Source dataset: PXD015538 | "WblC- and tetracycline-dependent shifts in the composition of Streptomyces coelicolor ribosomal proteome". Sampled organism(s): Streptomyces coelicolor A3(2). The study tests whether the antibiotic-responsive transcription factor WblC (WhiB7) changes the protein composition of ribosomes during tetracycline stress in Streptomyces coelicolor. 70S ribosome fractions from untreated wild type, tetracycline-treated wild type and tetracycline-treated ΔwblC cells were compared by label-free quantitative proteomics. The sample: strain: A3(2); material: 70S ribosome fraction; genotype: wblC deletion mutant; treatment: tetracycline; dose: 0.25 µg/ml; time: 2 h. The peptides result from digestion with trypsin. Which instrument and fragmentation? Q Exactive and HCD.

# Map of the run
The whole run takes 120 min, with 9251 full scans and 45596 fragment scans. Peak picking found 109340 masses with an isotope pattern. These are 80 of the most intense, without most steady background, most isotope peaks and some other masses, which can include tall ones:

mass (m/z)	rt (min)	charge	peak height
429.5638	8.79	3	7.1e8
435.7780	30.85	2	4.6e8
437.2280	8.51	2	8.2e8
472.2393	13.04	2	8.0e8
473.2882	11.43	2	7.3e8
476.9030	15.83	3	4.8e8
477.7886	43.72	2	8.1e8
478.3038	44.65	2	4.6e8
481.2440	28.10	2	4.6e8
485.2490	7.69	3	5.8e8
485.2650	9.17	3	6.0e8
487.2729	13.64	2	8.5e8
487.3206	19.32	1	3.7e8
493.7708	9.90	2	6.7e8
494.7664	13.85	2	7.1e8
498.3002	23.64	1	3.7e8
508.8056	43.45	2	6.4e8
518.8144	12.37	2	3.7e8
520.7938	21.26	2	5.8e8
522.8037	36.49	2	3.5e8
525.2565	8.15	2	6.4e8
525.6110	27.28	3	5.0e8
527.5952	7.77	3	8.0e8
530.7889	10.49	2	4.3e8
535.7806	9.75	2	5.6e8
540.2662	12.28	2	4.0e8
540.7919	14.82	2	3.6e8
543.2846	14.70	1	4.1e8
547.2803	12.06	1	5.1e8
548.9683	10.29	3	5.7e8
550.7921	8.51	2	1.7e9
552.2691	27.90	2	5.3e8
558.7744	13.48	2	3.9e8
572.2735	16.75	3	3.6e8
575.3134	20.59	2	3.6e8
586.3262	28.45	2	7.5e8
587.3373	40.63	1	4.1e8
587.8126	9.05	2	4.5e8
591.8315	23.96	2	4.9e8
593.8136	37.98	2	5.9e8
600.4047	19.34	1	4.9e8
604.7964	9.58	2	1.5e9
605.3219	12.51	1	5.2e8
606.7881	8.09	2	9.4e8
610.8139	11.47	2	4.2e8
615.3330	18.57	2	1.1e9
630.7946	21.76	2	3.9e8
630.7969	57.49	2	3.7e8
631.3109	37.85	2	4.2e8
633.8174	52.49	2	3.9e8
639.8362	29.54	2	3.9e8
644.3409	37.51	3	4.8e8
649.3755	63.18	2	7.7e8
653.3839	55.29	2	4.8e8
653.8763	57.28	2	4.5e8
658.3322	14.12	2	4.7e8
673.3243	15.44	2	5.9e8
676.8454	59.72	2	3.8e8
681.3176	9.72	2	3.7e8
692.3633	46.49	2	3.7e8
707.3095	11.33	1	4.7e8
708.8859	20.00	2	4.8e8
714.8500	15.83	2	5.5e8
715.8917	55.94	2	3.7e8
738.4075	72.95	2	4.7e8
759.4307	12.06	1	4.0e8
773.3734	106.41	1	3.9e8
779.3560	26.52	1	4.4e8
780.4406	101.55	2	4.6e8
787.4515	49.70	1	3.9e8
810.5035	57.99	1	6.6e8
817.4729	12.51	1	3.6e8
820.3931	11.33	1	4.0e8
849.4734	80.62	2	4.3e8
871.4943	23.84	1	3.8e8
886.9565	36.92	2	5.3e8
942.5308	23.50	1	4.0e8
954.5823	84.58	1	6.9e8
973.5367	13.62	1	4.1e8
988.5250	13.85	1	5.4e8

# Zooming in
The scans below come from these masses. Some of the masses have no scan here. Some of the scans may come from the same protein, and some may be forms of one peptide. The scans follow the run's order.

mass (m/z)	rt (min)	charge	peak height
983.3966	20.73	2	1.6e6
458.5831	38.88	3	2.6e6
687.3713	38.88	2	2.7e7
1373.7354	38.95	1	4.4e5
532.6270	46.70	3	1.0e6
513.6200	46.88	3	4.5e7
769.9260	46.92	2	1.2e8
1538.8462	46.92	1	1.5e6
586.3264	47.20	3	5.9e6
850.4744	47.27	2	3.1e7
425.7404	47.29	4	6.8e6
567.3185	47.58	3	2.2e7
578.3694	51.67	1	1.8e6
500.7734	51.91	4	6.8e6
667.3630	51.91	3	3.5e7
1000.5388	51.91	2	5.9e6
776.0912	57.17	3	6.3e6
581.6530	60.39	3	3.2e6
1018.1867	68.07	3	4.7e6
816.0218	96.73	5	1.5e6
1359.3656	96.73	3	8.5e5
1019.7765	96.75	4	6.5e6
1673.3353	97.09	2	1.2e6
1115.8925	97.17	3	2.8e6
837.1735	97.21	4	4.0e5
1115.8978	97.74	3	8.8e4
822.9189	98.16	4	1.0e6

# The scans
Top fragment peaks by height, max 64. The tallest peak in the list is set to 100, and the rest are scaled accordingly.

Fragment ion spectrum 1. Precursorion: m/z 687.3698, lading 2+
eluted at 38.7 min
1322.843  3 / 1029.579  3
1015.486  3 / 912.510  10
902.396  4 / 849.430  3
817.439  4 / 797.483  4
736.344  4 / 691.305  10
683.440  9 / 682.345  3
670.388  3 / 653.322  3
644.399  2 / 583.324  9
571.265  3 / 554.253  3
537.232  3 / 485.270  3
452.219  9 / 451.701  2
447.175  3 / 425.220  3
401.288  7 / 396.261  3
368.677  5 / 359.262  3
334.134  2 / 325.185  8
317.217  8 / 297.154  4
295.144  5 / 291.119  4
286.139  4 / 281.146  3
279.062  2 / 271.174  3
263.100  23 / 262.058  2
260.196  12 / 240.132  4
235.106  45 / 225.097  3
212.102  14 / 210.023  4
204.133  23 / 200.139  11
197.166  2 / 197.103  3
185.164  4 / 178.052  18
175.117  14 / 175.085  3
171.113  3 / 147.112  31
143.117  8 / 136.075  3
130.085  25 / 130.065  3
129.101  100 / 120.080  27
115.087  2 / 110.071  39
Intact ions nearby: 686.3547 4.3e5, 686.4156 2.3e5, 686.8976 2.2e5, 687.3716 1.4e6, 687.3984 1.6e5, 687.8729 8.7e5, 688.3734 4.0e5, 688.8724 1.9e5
Proposed peptide: DFAKDNPNLVIK [99%]
Peak identities:
129.101	y1-H2O
235.106	a2
147.112	y1
120.080	immonium F
130.085	y1-NH3
263.100	b2
260.196	y2
691.305	b6
912.510	y8
683.440	y6
325.185	int. PNL
797.483	y7
902.396	b8
1015.486	b9
359.262	y3
334.134	b3
451.701	b8^2

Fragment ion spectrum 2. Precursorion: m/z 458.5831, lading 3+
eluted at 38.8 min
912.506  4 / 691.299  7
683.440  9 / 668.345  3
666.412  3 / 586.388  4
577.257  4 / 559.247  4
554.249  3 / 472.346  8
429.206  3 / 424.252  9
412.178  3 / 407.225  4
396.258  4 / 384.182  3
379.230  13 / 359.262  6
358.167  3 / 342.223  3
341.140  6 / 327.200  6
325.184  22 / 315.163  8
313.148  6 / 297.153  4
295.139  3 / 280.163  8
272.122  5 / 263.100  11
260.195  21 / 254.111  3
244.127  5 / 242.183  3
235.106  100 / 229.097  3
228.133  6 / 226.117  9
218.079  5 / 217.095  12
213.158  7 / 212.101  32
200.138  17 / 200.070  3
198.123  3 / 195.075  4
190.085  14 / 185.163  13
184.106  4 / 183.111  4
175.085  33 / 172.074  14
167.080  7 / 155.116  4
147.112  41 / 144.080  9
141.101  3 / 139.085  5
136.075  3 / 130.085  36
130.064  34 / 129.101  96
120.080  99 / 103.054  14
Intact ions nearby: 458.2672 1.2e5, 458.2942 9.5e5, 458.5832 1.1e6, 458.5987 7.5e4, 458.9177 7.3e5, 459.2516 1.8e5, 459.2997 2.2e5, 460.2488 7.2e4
Same neutral mass as scan 1, in a different charge state and at about the same time. Recurring here: scan 1's b2, b6, y1, y2, y3, y6 and y8.
Proposed peptide: DFAKDNPNLVIK [99%]
Peak identities:
235.106	a2
120.080	immonium F
129.101	y1-H2O
147.112	y1
130.085	y1-NH3
212.101	int. NP
325.184	int. PNL
260.195	y2
200.138	int. AK
185.163	int. LV-CO
263.100	b2
683.440	y6
424.252	int. PNLV
472.346	y4
315.163	int. AKD
691.299	b6
213.158	int. LV
359.262	y3
327.200	int. NLV
228.133	int. NL
244.127	int. KD
912.506	y8
184.106	int. NP-CO
577.257	b5
586.388	y5
559.247	b5-H2O
429.206	int. AKDN
666.412	y6-NH3
342.223	y6^2
242.183	y2-H2O
358.167	int. KDN

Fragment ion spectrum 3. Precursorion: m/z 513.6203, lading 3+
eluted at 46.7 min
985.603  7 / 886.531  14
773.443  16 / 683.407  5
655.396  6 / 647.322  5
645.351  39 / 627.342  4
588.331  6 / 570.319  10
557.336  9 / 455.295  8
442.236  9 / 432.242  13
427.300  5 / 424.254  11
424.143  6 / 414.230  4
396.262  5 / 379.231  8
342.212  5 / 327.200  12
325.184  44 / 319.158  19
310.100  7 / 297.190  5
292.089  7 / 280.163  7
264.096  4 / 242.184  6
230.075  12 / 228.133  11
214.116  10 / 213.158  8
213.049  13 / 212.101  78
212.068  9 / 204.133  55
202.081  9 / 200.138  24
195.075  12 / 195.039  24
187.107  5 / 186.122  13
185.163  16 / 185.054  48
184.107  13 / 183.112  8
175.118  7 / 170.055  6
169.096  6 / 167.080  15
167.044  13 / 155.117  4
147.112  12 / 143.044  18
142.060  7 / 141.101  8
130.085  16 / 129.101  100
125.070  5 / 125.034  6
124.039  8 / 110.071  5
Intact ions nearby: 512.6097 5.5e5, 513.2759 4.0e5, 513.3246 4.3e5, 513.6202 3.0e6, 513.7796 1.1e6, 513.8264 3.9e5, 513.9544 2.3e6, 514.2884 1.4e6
Proposed peptide: DNPNLVIKGGVLDGK [99%]
Peak identities:
129.101	y1-H2O
204.133	y2
325.184	int. PNL
645.351	y7
319.158	y3
773.443	y8
130.085	y1-NH3
886.531	y9
186.122	y2-H2O
213.049	b2-NH3
432.242	y4
230.075	b2
327.200	int. NLV
147.112	y1
424.254	int. PNLV
570.319	y6-H2O
214.116	int. GGV
202.081	a2
310.100	b3-NH3
985.603	y10
588.331	y6
655.396	y13^2
424.143	b4-NH3
342.212	int. KGGV
187.107	y2-NH3
627.342	y7-H2O
414.230	y4-H2O

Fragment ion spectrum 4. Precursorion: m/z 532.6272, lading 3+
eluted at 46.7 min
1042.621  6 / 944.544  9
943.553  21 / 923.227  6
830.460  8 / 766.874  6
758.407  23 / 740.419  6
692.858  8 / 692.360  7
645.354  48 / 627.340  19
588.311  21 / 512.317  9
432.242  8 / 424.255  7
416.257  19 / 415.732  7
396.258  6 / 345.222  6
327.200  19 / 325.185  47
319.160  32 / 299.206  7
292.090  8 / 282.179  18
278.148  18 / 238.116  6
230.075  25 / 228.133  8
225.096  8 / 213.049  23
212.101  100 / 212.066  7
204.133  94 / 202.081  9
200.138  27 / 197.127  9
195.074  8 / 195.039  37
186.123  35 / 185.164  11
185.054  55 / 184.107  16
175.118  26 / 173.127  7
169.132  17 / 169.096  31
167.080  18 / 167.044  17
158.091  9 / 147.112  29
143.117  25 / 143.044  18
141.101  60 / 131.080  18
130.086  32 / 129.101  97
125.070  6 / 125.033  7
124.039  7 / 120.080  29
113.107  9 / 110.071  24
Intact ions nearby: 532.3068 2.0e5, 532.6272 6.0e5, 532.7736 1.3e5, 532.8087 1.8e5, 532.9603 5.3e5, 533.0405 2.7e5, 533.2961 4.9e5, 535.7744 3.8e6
Compared with scan 3, the neutral mass is about 57.02 Da heavier. Shared peaks include scan 3's b2, y1, y2, y3, y4 and y7. Shifted by that mass: scan 3's y8 to 830.460, y9 to 943.553, y10 to 1042.621.
Proposed peptide: DNPNLVIK(+57.02)GGVLDGK [75%]; anything else [25%]
Peak identities:
129.101	y1-H2O
204.133	y2
645.354	y7
325.185	int. PNL
186.123	y2-H2O
130.086	y1-NH3
319.160	y3
147.112	y1
230.075	b2
213.049	b2-NH3
943.553	y9
327.200	int. NLV
627.340	y7-H2O
202.081	a2
432.242	y4
830.460	y8
212.066	b2-H2O
424.255	int. PNLV
415.732	y8^2
1042.621	y10

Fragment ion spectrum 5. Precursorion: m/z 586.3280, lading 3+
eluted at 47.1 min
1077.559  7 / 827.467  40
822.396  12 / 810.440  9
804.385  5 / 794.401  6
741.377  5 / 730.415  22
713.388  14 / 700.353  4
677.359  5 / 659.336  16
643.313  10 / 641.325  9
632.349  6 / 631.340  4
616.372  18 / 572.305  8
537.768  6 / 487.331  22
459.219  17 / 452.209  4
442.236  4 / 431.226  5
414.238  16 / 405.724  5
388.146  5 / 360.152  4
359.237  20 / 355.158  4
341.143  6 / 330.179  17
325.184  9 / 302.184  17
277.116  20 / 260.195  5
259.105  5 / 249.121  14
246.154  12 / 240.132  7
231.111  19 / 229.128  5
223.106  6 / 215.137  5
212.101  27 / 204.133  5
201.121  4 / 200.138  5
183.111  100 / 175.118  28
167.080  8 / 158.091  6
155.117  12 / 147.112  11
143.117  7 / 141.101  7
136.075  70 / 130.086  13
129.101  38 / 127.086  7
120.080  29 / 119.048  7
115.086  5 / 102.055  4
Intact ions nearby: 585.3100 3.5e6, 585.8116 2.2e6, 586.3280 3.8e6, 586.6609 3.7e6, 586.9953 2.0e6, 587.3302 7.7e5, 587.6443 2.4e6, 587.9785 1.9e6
Proposed peptide: GLRDFAK(+57.02)DNPNLVIK [30%]; GLRDFAKD(+57.02)NPNLVIK [5%]; anything else [65%]
Positional isomers that this scan does not fully resolve.
Peak identities for the leading candidate:
129.101	y1-H2O
120.080	immonium F
130.086	y1-NH3
147.112	y1
643.313	b11^2
143.117	a2
537.768	b9^2
260.195	y2
442.236	b4

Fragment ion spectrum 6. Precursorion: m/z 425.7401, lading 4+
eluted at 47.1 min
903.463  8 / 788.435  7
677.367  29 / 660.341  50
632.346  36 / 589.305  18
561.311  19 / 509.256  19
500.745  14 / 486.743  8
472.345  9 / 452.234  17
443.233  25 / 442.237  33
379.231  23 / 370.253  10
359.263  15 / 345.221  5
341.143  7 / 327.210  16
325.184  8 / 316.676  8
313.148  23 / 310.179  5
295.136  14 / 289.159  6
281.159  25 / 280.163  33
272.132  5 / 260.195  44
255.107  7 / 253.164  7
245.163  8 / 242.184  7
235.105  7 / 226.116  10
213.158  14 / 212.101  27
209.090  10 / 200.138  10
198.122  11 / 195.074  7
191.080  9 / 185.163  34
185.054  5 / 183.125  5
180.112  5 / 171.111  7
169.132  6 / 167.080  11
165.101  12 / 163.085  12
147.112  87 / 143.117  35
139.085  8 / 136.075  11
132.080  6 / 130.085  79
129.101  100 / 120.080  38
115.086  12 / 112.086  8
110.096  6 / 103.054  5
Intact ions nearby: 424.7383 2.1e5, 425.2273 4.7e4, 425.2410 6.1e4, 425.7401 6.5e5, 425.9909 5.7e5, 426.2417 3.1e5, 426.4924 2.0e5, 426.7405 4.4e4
Relative to scan 2, this peptide measures about 326.20 Da heavier. Recurring here: that scan's y1, y2, y3 and y4. Shifted by that mass: that scan's b2 to 589.305 (b5 here), b5 to 903.463 (b8 here).
Proposed peptide: GLRDFAKDNPNLVIK [99%]
Peak identities:
129.101	y1-H2O
147.112	y1
130.085	y1-NH3
660.341	b6
260.195	y2
120.080	immonium F
632.346	a6
143.117	a2
185.163	int. LV-CO
442.237	b4
212.101	int. NP
443.233	b8-H2O^2
509.256	b9^2
561.311	a5
589.305	b5
452.234	b8^2
327.210	b3
359.263	y3
500.745	b9-NH3^2
213.158	int. LV
200.138	int. AK
472.345	y4
112.086	immonium R-NH3
903.463	b8
325.184	int. PNL
788.435	b7
242.184	y2-H2O
171.111	b2
272.132	int. RD

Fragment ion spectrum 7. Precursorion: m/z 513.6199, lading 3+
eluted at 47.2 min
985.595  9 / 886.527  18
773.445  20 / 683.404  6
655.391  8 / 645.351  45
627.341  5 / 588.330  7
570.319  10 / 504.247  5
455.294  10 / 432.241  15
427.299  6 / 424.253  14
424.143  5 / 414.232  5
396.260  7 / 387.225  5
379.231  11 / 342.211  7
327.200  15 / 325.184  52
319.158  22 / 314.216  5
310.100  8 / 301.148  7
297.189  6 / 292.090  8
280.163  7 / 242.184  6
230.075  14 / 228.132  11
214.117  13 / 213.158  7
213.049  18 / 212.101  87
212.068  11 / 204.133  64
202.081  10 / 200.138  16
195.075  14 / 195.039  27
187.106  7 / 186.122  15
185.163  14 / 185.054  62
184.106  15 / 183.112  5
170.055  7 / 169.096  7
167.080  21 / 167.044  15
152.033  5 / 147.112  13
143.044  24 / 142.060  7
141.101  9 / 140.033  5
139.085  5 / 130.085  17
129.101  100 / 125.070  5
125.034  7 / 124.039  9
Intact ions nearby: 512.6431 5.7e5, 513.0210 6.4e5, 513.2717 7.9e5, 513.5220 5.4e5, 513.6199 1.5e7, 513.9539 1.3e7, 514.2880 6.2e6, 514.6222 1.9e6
The same precursor as scan 3. The peaks in common include that scan's y3, y4, y6, y7, y8, y9, y10 and y13^2.
Proposed peptide: DNPNLVIKGGVLDGK [99%]
Peak identities:
129.101	y1-H2O
204.133	y2
325.184	int. PNL
645.351	y7
319.158	y3
773.445	y8
886.527	y9
213.049	b2-NH3
130.085	y1-NH3
186.122	y2-H2O
432.241	y4
327.200	int. NLV
230.075	b2
424.253	int. PNLV
147.112	y1
214.117	int. GGV
570.319	y6-H2O
202.081	a2
985.595	y10
310.100	b3-NH3
655.391	y13^2
342.211	int. KGGV
187.106	y2-NH3
301.148	y3-H2O
588.330	y6
424.143	b4-NH3
627.341	y7-H2O
414.232	y4-H2O
387.225	y8^2

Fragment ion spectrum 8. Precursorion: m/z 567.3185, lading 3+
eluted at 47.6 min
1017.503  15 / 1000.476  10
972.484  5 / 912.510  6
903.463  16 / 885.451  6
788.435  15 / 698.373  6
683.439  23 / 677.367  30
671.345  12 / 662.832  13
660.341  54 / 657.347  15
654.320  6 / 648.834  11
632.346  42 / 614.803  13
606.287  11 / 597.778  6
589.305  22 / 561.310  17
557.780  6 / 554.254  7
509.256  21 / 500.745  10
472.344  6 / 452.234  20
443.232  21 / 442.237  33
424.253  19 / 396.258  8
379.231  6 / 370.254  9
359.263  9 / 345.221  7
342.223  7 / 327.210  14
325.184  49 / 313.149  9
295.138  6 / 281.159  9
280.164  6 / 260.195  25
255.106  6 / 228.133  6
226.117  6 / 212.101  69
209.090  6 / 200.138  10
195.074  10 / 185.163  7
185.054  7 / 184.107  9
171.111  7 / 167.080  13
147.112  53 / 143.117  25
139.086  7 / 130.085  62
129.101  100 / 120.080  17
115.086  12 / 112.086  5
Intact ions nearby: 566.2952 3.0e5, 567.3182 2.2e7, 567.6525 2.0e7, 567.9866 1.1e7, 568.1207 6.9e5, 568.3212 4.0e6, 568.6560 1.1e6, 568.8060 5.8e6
The same neutral mass as scan 6, at another charge and at about the same time. Recurring here: scan 6's b7, b8, b8^2, b9^2, y1, y2, y3 and y4.
Proposed peptide: GLRDFAKDNPNLVIK [99%]
Peak identities:
129.101	y1-H2O
212.101	int. NP
130.085	y1-NH3
660.341	b6
147.112	y1
325.184	int. PNL
632.346	a6
442.237	b4
143.117	a2
260.195	y2
683.439	y6
589.305	b5
509.256	b9^2
443.232	b8-H2O^2
452.234	b8^2
424.253	int. PNLV
120.080	immonium F
561.310	p-H2O^3
903.463	b8
788.435	b7
1017.503	b9
327.210	b3
614.803	b11^2
662.832	b12-NH3^2
671.345	b12^2
606.287	b11-NH3^2
1000.476	b9-NH3
200.138	int. AK
500.745	b9-NH3^2
359.263	y3
184.107	int. NP-CO
342.223	y6^2
171.111	b2
912.510	y8
228.133	int. NL
885.451	b8-H2O
557.780	b10^2
472.344	y4
112.086	immonium R-NH3

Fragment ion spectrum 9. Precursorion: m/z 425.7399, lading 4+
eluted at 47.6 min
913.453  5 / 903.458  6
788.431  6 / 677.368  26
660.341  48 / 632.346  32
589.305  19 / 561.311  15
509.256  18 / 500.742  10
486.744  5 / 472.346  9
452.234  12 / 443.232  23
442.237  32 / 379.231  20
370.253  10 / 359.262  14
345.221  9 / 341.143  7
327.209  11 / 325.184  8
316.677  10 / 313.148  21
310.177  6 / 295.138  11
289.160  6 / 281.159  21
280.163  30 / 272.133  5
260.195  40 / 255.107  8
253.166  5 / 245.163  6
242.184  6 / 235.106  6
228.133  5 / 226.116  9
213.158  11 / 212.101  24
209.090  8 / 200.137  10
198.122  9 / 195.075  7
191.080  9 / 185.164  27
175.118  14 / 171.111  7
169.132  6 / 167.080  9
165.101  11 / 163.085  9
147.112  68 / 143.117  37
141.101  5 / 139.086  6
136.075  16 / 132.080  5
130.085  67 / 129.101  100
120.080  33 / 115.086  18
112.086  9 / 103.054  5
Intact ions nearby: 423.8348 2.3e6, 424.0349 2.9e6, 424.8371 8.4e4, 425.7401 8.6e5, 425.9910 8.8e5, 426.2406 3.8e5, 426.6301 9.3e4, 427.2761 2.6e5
The same precursor as scan 6. Shared peaks include that scan's b7, b8, b8^2, b9^2, y1, y2, y3 and y4.
Proposed peptide: GLRDFAKDNPNLVIK [99%]
Peak identities:
129.101	y1-H2O
147.112	y1
130.085	y1-NH3
660.341	b6
260.195	y2
143.117	a2
120.080	immonium F
442.237	b4
632.346	a6
185.164	int. LV-CO
212.101	int. NP
443.232	b8-H2O^2
589.305	b5
509.256	b9^2
561.311	a5
359.262	y3
452.234	b8^2
213.158	int. LV
327.209	b3
500.742	b9-NH3^2
200.137	int. AK
112.086	immonium R-NH3
472.346	y4
325.184	int. PNL
171.111	b2
788.431	b7
903.458	b8
242.184	y2-H2O
228.133	int. NL
272.133	int. RD

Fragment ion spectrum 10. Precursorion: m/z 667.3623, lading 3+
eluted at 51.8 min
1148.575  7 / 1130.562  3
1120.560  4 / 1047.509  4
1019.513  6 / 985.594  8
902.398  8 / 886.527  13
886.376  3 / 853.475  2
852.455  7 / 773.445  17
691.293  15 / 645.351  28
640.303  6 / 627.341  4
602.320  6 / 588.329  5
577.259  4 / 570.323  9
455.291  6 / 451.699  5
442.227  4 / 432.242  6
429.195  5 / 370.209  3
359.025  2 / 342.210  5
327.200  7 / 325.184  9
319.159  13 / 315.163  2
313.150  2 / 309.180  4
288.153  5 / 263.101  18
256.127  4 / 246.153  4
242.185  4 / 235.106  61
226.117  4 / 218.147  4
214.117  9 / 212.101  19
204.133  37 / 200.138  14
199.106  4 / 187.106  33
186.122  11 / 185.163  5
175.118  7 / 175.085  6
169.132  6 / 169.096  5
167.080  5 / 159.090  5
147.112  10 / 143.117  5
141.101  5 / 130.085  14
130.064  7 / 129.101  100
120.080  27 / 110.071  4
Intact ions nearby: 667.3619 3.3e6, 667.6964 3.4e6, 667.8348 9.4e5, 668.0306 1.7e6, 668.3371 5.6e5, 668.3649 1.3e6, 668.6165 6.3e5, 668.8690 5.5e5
Compared with scan 3, the neutral mass is about 461.23 Da heavier. The peaks in common include scan 3's y2, y3, y4, y6, y7, y8, y9 and y10. Moved by the same mass: scan 3's b2 to 691.293 (b6 here).
Proposed peptide: DFAKDNPNLVIKGGVLDGK [99%]
Peak identities:
129.101	y1-H2O
235.106	a2
204.133	y2
187.106	y2-NH3
645.351	y7
120.080	immonium F
212.101	int. NP
263.101	b2
773.445	y8
691.293	b6
200.138	int. AK
130.085	y1-NH3
319.159	y3
886.527	y9
186.122	y2-H2O
147.112	y1
325.184	int. PNL
214.117	int. GGV
570.323	y6-H2O
902.398	b8
985.594	y10
327.200	int. NLV
432.242	y4
588.329	y6
342.210	int. KGGV
451.699	b8^2
627.341	y7-H2O
577.259	b5
242.185	int. IK
315.163	int. AKD

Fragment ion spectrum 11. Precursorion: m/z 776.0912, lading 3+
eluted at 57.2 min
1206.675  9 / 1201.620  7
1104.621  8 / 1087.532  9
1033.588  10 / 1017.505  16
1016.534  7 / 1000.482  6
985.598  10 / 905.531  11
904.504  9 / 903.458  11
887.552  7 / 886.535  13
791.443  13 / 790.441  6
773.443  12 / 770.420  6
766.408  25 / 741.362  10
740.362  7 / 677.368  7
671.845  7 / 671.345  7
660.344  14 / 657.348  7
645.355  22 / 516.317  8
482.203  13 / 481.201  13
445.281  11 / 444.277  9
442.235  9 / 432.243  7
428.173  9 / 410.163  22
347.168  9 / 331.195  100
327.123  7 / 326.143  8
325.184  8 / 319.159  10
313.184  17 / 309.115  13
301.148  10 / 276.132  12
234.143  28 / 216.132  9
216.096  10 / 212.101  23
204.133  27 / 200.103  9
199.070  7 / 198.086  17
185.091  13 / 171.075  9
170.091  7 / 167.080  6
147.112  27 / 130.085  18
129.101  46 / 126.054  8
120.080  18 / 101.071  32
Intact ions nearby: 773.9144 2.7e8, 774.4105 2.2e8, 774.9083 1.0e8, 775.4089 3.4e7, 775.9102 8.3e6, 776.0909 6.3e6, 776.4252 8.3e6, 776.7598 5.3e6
Compared with scan 10, this peptide measures about 326.19 Da heavier. The peaks in common include scan 10's y1, y2, y3, y4, y7, y8, y9 and y10. Shifted by that mass: scan 10's b5 to 903.458 (b8 here).
Proposed peptide: GLRDFAKDNPNLVIKGGVLDGK [90%]
Peak identities:
129.101	y1-H2O
147.112	y1
204.133	y2
645.355	y7
130.085	y1-NH3
120.080	immonium F
1017.505	b9
660.344	b6
886.535	y9
773.443	y8
903.458	b8
319.159	y3
301.148	y3-H2O
985.598	y10
442.235	b4
326.143	int. NPN
325.184	int. PNL
432.243	y4
671.845	b12^2 iso1
671.345	b12^2
1000.482	b9-NH3
770.420	p-NH3^3

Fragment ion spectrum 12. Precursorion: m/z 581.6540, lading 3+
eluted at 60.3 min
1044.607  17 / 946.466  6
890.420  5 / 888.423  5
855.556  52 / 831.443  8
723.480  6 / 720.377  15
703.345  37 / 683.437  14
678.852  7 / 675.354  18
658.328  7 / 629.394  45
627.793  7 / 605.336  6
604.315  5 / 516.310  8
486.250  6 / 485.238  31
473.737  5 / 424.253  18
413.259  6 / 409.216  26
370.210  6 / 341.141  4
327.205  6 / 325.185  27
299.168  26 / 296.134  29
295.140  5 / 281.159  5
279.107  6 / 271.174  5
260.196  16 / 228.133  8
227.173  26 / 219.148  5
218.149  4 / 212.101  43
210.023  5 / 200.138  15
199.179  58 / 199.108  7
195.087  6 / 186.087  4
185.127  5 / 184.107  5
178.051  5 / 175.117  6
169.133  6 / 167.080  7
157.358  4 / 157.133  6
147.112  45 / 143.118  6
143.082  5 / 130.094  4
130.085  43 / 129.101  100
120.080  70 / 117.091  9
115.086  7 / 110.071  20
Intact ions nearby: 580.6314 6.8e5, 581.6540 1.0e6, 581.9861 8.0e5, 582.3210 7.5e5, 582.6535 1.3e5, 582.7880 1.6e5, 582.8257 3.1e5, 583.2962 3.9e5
Against scan 8, this peptide measures about 43.01 Da heavier. Shared peaks include scan 8's y1, y2 and y6. Shifted by that mass: that scan's b3 to 370.210, b4 to 485.238, b6 to 703.345, b7 to 831.443, b8 to 946.466.
Proposed peptide: (+43.01)-GLRDFAKDNPNLVIK [75%]; anything else [25%]
Peak identities:
129.101	y1-H2O
120.080	immonium F
147.112	y1
130.085	y1-NH3
703.345	b6
485.238	b4
325.185	int. PNL
675.354	a6
424.253	int. PNLV
260.196	y2
683.437	y6
831.443	b7
678.852	y12-NH3^2
627.793	b11-NH3^2
946.466	b8
370.210	b3
473.737	b8^2

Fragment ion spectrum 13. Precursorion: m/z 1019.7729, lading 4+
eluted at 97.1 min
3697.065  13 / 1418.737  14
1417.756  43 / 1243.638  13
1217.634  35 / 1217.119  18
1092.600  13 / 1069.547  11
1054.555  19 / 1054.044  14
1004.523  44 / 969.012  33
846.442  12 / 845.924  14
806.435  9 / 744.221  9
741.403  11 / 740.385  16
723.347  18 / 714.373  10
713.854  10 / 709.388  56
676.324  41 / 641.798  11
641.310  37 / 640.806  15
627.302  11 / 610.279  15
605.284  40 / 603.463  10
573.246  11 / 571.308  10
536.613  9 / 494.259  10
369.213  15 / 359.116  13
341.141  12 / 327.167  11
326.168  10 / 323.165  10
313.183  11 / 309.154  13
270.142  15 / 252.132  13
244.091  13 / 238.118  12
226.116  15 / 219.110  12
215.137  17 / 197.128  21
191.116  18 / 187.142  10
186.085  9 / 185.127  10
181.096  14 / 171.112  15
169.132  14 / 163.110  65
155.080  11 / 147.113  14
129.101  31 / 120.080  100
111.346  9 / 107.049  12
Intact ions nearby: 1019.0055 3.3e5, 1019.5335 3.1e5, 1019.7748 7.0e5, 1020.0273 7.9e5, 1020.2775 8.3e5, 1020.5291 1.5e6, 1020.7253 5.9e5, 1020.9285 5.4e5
Proposed peptide: IAANEAGITLDDQLFAGPTAVAFVTGDPVESAKGLRDFAK [90%]
Peak identities:
120.080	immonium F
709.388	y13^2
1004.523	y19^2
1417.756	y13
969.012	y18^2
129.101	y1-H2O
1054.555	y20^2 iso1
723.347	b8-NH3
1217.119	y24^2
740.385	b8
610.279	b7-NH3
226.116	int. AGP
270.142	int. PTA
369.213	int. PTAV
845.924	y16^2
1054.044	y20^2
147.113	y1
1243.638	y25-H2O^2
359.116	int. DDQ
1092.600	y10
252.132	int. PTA-H2O
627.302	b7
1069.547	b11
185.127	b2
326.168	int. PVE
806.435	y7

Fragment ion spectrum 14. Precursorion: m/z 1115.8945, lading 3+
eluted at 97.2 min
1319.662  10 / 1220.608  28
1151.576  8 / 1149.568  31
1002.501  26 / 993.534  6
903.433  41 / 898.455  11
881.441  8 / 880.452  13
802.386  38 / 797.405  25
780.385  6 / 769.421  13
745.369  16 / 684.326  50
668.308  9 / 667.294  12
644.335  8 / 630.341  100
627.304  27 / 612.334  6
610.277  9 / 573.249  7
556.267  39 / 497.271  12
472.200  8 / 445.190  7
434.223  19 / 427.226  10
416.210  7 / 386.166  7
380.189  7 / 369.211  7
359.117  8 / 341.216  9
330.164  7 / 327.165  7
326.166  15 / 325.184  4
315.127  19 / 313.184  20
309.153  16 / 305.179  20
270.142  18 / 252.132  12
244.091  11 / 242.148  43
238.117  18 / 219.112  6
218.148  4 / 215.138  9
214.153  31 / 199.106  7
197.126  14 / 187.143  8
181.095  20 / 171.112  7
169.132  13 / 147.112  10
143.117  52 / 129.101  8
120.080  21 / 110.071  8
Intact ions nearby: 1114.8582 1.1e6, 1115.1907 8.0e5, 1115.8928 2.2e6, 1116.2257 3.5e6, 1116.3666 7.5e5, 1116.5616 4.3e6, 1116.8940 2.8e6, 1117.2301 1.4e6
Proposed peptide: (+57.02)-IAANEAGITLDDQLFAGPTAVAFVTGDPVESAK [90%]
Peak identities:
630.341	y6
143.117	a1
684.326	b7
242.148	b2
903.433	y9
556.267	b5
802.386	y8
1149.568	y11
214.153	a2
1220.608	y12
627.304	b6
1002.501	y10
797.405	b8
120.080	immonium F
181.095	int. PT-H2O
313.184	b3
305.179	y3
315.127	int. ANE
434.223	y4
270.142	int. PTA
745.369	y7
326.166	int. PVE
197.126	int. PV
169.132	int. PV-CO
880.452	b9-H2O
252.132	int. PTA-H2O
667.294	b7-NH3
898.455	b9
244.091	int. NE
1319.662	y13
147.112	y1
427.226	b4
215.138	int. IT
610.277	b6-NH3
472.200	int. LDDQ
187.143	int. IT-CO
129.101	y1-H2O
359.117	int. DDQ
327.165	int. AGPT
199.106	int. PT
386.166	int. AANE
445.190	int. TLDD
330.164	int. TLD
416.210	y4-H2O
171.112	b1
369.211	int. PTAV
612.334	y6-H2O
993.534	b10-H2O
780.385	b8-NH3
219.112	int. FA
218.148	y2

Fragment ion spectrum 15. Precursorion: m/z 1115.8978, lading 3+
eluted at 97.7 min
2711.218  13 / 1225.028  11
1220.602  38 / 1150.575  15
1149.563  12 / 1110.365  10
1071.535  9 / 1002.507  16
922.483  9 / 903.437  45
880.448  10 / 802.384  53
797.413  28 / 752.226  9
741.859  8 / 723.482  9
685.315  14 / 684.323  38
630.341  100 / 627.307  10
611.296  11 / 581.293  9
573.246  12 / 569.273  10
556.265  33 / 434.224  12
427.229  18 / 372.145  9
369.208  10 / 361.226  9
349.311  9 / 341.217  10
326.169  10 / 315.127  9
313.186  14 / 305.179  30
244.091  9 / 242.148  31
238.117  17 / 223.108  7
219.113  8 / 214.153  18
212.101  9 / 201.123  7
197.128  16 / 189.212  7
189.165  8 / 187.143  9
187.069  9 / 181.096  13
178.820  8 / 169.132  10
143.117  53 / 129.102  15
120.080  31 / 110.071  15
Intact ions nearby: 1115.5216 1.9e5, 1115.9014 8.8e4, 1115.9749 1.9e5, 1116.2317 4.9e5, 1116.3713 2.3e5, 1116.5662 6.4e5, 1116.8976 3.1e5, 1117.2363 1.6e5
Proposed peptide: (+57.02)-IAANEAGITLDDQLFAGPTAVAFVTGDPVESAK [40%]; anything else [60%]
Peak identities:
630.341	y6
802.384	y8
143.117	a1
903.437	y9
1220.602	y12
684.323	b7
556.265	b5
242.148	b2
120.080	immonium F
305.179	y3
797.413	b8
214.153	a2
427.229	b4
1002.507	y10
197.128	int. PV
1150.575	y11 iso1
129.102	y1-H2O
313.186	b3
434.224	y4
1149.563	y11
169.132	int. PV-CO
326.169	int. PVE
880.448	b9-H2O
627.307	b6
369.208	int. PTAV
244.091	int. NE
315.127	int. ANE
219.113	int. FA
201.123	y2-NH3

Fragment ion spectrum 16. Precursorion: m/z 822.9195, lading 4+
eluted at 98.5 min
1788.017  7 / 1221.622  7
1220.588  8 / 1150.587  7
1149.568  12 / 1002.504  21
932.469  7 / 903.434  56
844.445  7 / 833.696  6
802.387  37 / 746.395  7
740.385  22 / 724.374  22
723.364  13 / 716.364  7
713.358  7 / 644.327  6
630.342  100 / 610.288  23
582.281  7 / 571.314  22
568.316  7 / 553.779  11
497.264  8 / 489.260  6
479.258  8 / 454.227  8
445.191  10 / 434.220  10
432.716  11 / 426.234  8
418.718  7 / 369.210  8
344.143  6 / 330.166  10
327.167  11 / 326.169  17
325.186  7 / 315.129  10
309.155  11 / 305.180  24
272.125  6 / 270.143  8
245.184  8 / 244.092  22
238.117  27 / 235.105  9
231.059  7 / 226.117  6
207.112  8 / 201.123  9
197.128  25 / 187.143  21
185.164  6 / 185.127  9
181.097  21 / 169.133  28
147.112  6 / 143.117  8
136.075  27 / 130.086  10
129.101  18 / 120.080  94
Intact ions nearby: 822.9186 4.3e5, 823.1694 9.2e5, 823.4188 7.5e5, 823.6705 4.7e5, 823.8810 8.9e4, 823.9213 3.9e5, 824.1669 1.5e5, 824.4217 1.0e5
Compared with scan 14, this peptide measures about 57.01 Da lighter. The peaks in common include scan 14's y1, y3, y4, y6, y8, y9, y10 and y11. Moved by the same mass: scan 14's b8 to 740.385.
Proposed peptide: IAANEAGITLDDQLFAGPTAVAFVTGDPVESAK [90%]
Peak identities:
630.342	y6
120.080	immonium F
903.434	y9
802.387	y8
169.133	int. PV-CO
197.128	int. PV
305.180	y3
740.385	b8
244.092	int. NE
1002.504	y10
129.101	y1-H2O
326.169	int. PVE
723.364	b8-NH3
1149.568	y11
445.191	int. TLDD
434.220	y4
130.086	y1-NH3
330.166	int. TLD
315.129	int. ANE
201.123	y2-NH3
185.127	b2
270.143	int. PTA
369.210	int. PTAV
231.059	int. DD
932.469	y19^2
147.112	y1
344.143	int. LDD
226.117	int. AGP

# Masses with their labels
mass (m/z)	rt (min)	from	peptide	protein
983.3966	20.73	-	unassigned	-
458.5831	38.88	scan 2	DFAKDNPNLVIK	rplJ
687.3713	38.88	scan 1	DFAKDNPNLVIK	rplJ
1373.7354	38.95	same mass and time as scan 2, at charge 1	DFAKDNPNLVIK	rplJ
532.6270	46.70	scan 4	DNPNLVIK(+57.02)GGVLDGK (uncertain)	rplJ, if the peptide is right
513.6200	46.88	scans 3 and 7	DNPNLVIKGGVLDGK	rplJ
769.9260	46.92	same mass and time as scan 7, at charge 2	DNPNLVIKGGVLDGK	rplJ
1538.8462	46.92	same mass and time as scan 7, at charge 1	DNPNLVIKGGVLDGK	rplJ
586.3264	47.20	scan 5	GLRDFAK(+57.02)DNPNLVIK (only a guess)	rplJ, if the peptide is right
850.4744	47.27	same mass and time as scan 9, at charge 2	GLRDFAKDNPNLVIK	rplJ
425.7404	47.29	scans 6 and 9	GLRDFAKDNPNLVIK	rplJ
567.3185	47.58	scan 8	GLRDFAKDNPNLVIK	rplJ
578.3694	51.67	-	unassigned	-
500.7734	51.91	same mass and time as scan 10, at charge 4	DFAKDNPNLVIKGGVLDGK	rplJ
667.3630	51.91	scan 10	DFAKDNPNLVIKGGVLDGK	rplJ
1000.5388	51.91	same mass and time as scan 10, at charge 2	DFAKDNPNLVIKGGVLDGK	rplJ
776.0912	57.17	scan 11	GLRDFAKDNPNLVIKGGVLDGK	rplJ
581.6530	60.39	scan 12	(+43.01)-GLRDFAKDNPNLVIK (uncertain)	rplJ, if the peptide is right
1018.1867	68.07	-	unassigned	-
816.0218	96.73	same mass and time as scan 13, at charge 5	IAANEAGITLDDQLFAGPTAVAFVTGDPVESAKGLRDFAK	rplJ
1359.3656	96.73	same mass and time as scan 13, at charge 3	IAANEAGITLDDQLFAGPTAVAFVTGDPVESAKGLRDFAK	rplJ
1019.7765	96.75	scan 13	IAANEAGITLDDQLFAGPTAVAFVTGDPVESAKGLRDFAK	rplJ
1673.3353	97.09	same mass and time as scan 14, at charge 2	(+57.02)-IAANEAGITLDDQLFAGPTAVAFVTGDPVESAK	rplJ
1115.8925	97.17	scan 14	(+57.02)-IAANEAGITLDDQLFAGPTAVAFVTGDPVESAK	rplJ
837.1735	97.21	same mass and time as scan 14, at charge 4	(+57.02)-IAANEAGITLDDQLFAGPTAVAFVTGDPVESAK	rplJ
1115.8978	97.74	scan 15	(+57.02)-IAANEAGITLDDQLFAGPTAVAFVTGDPVESAK (only a guess)	rplJ, if the peptide is right
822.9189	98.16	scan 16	IAANEAGITLDDQLFAGPTAVAFVTGDPVESAK	rplJ

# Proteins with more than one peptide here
- Scans 1, 2, 3, 6, 7, 8, 9, 10, 11, 13, 14 and 16: 7 peptides of Large ribosomal subunit protein uL10 (rplJ, P41103). These scans cover residues 59-113 of its 176 residues. Scans 4, 5, 12 and 15 may belong here too.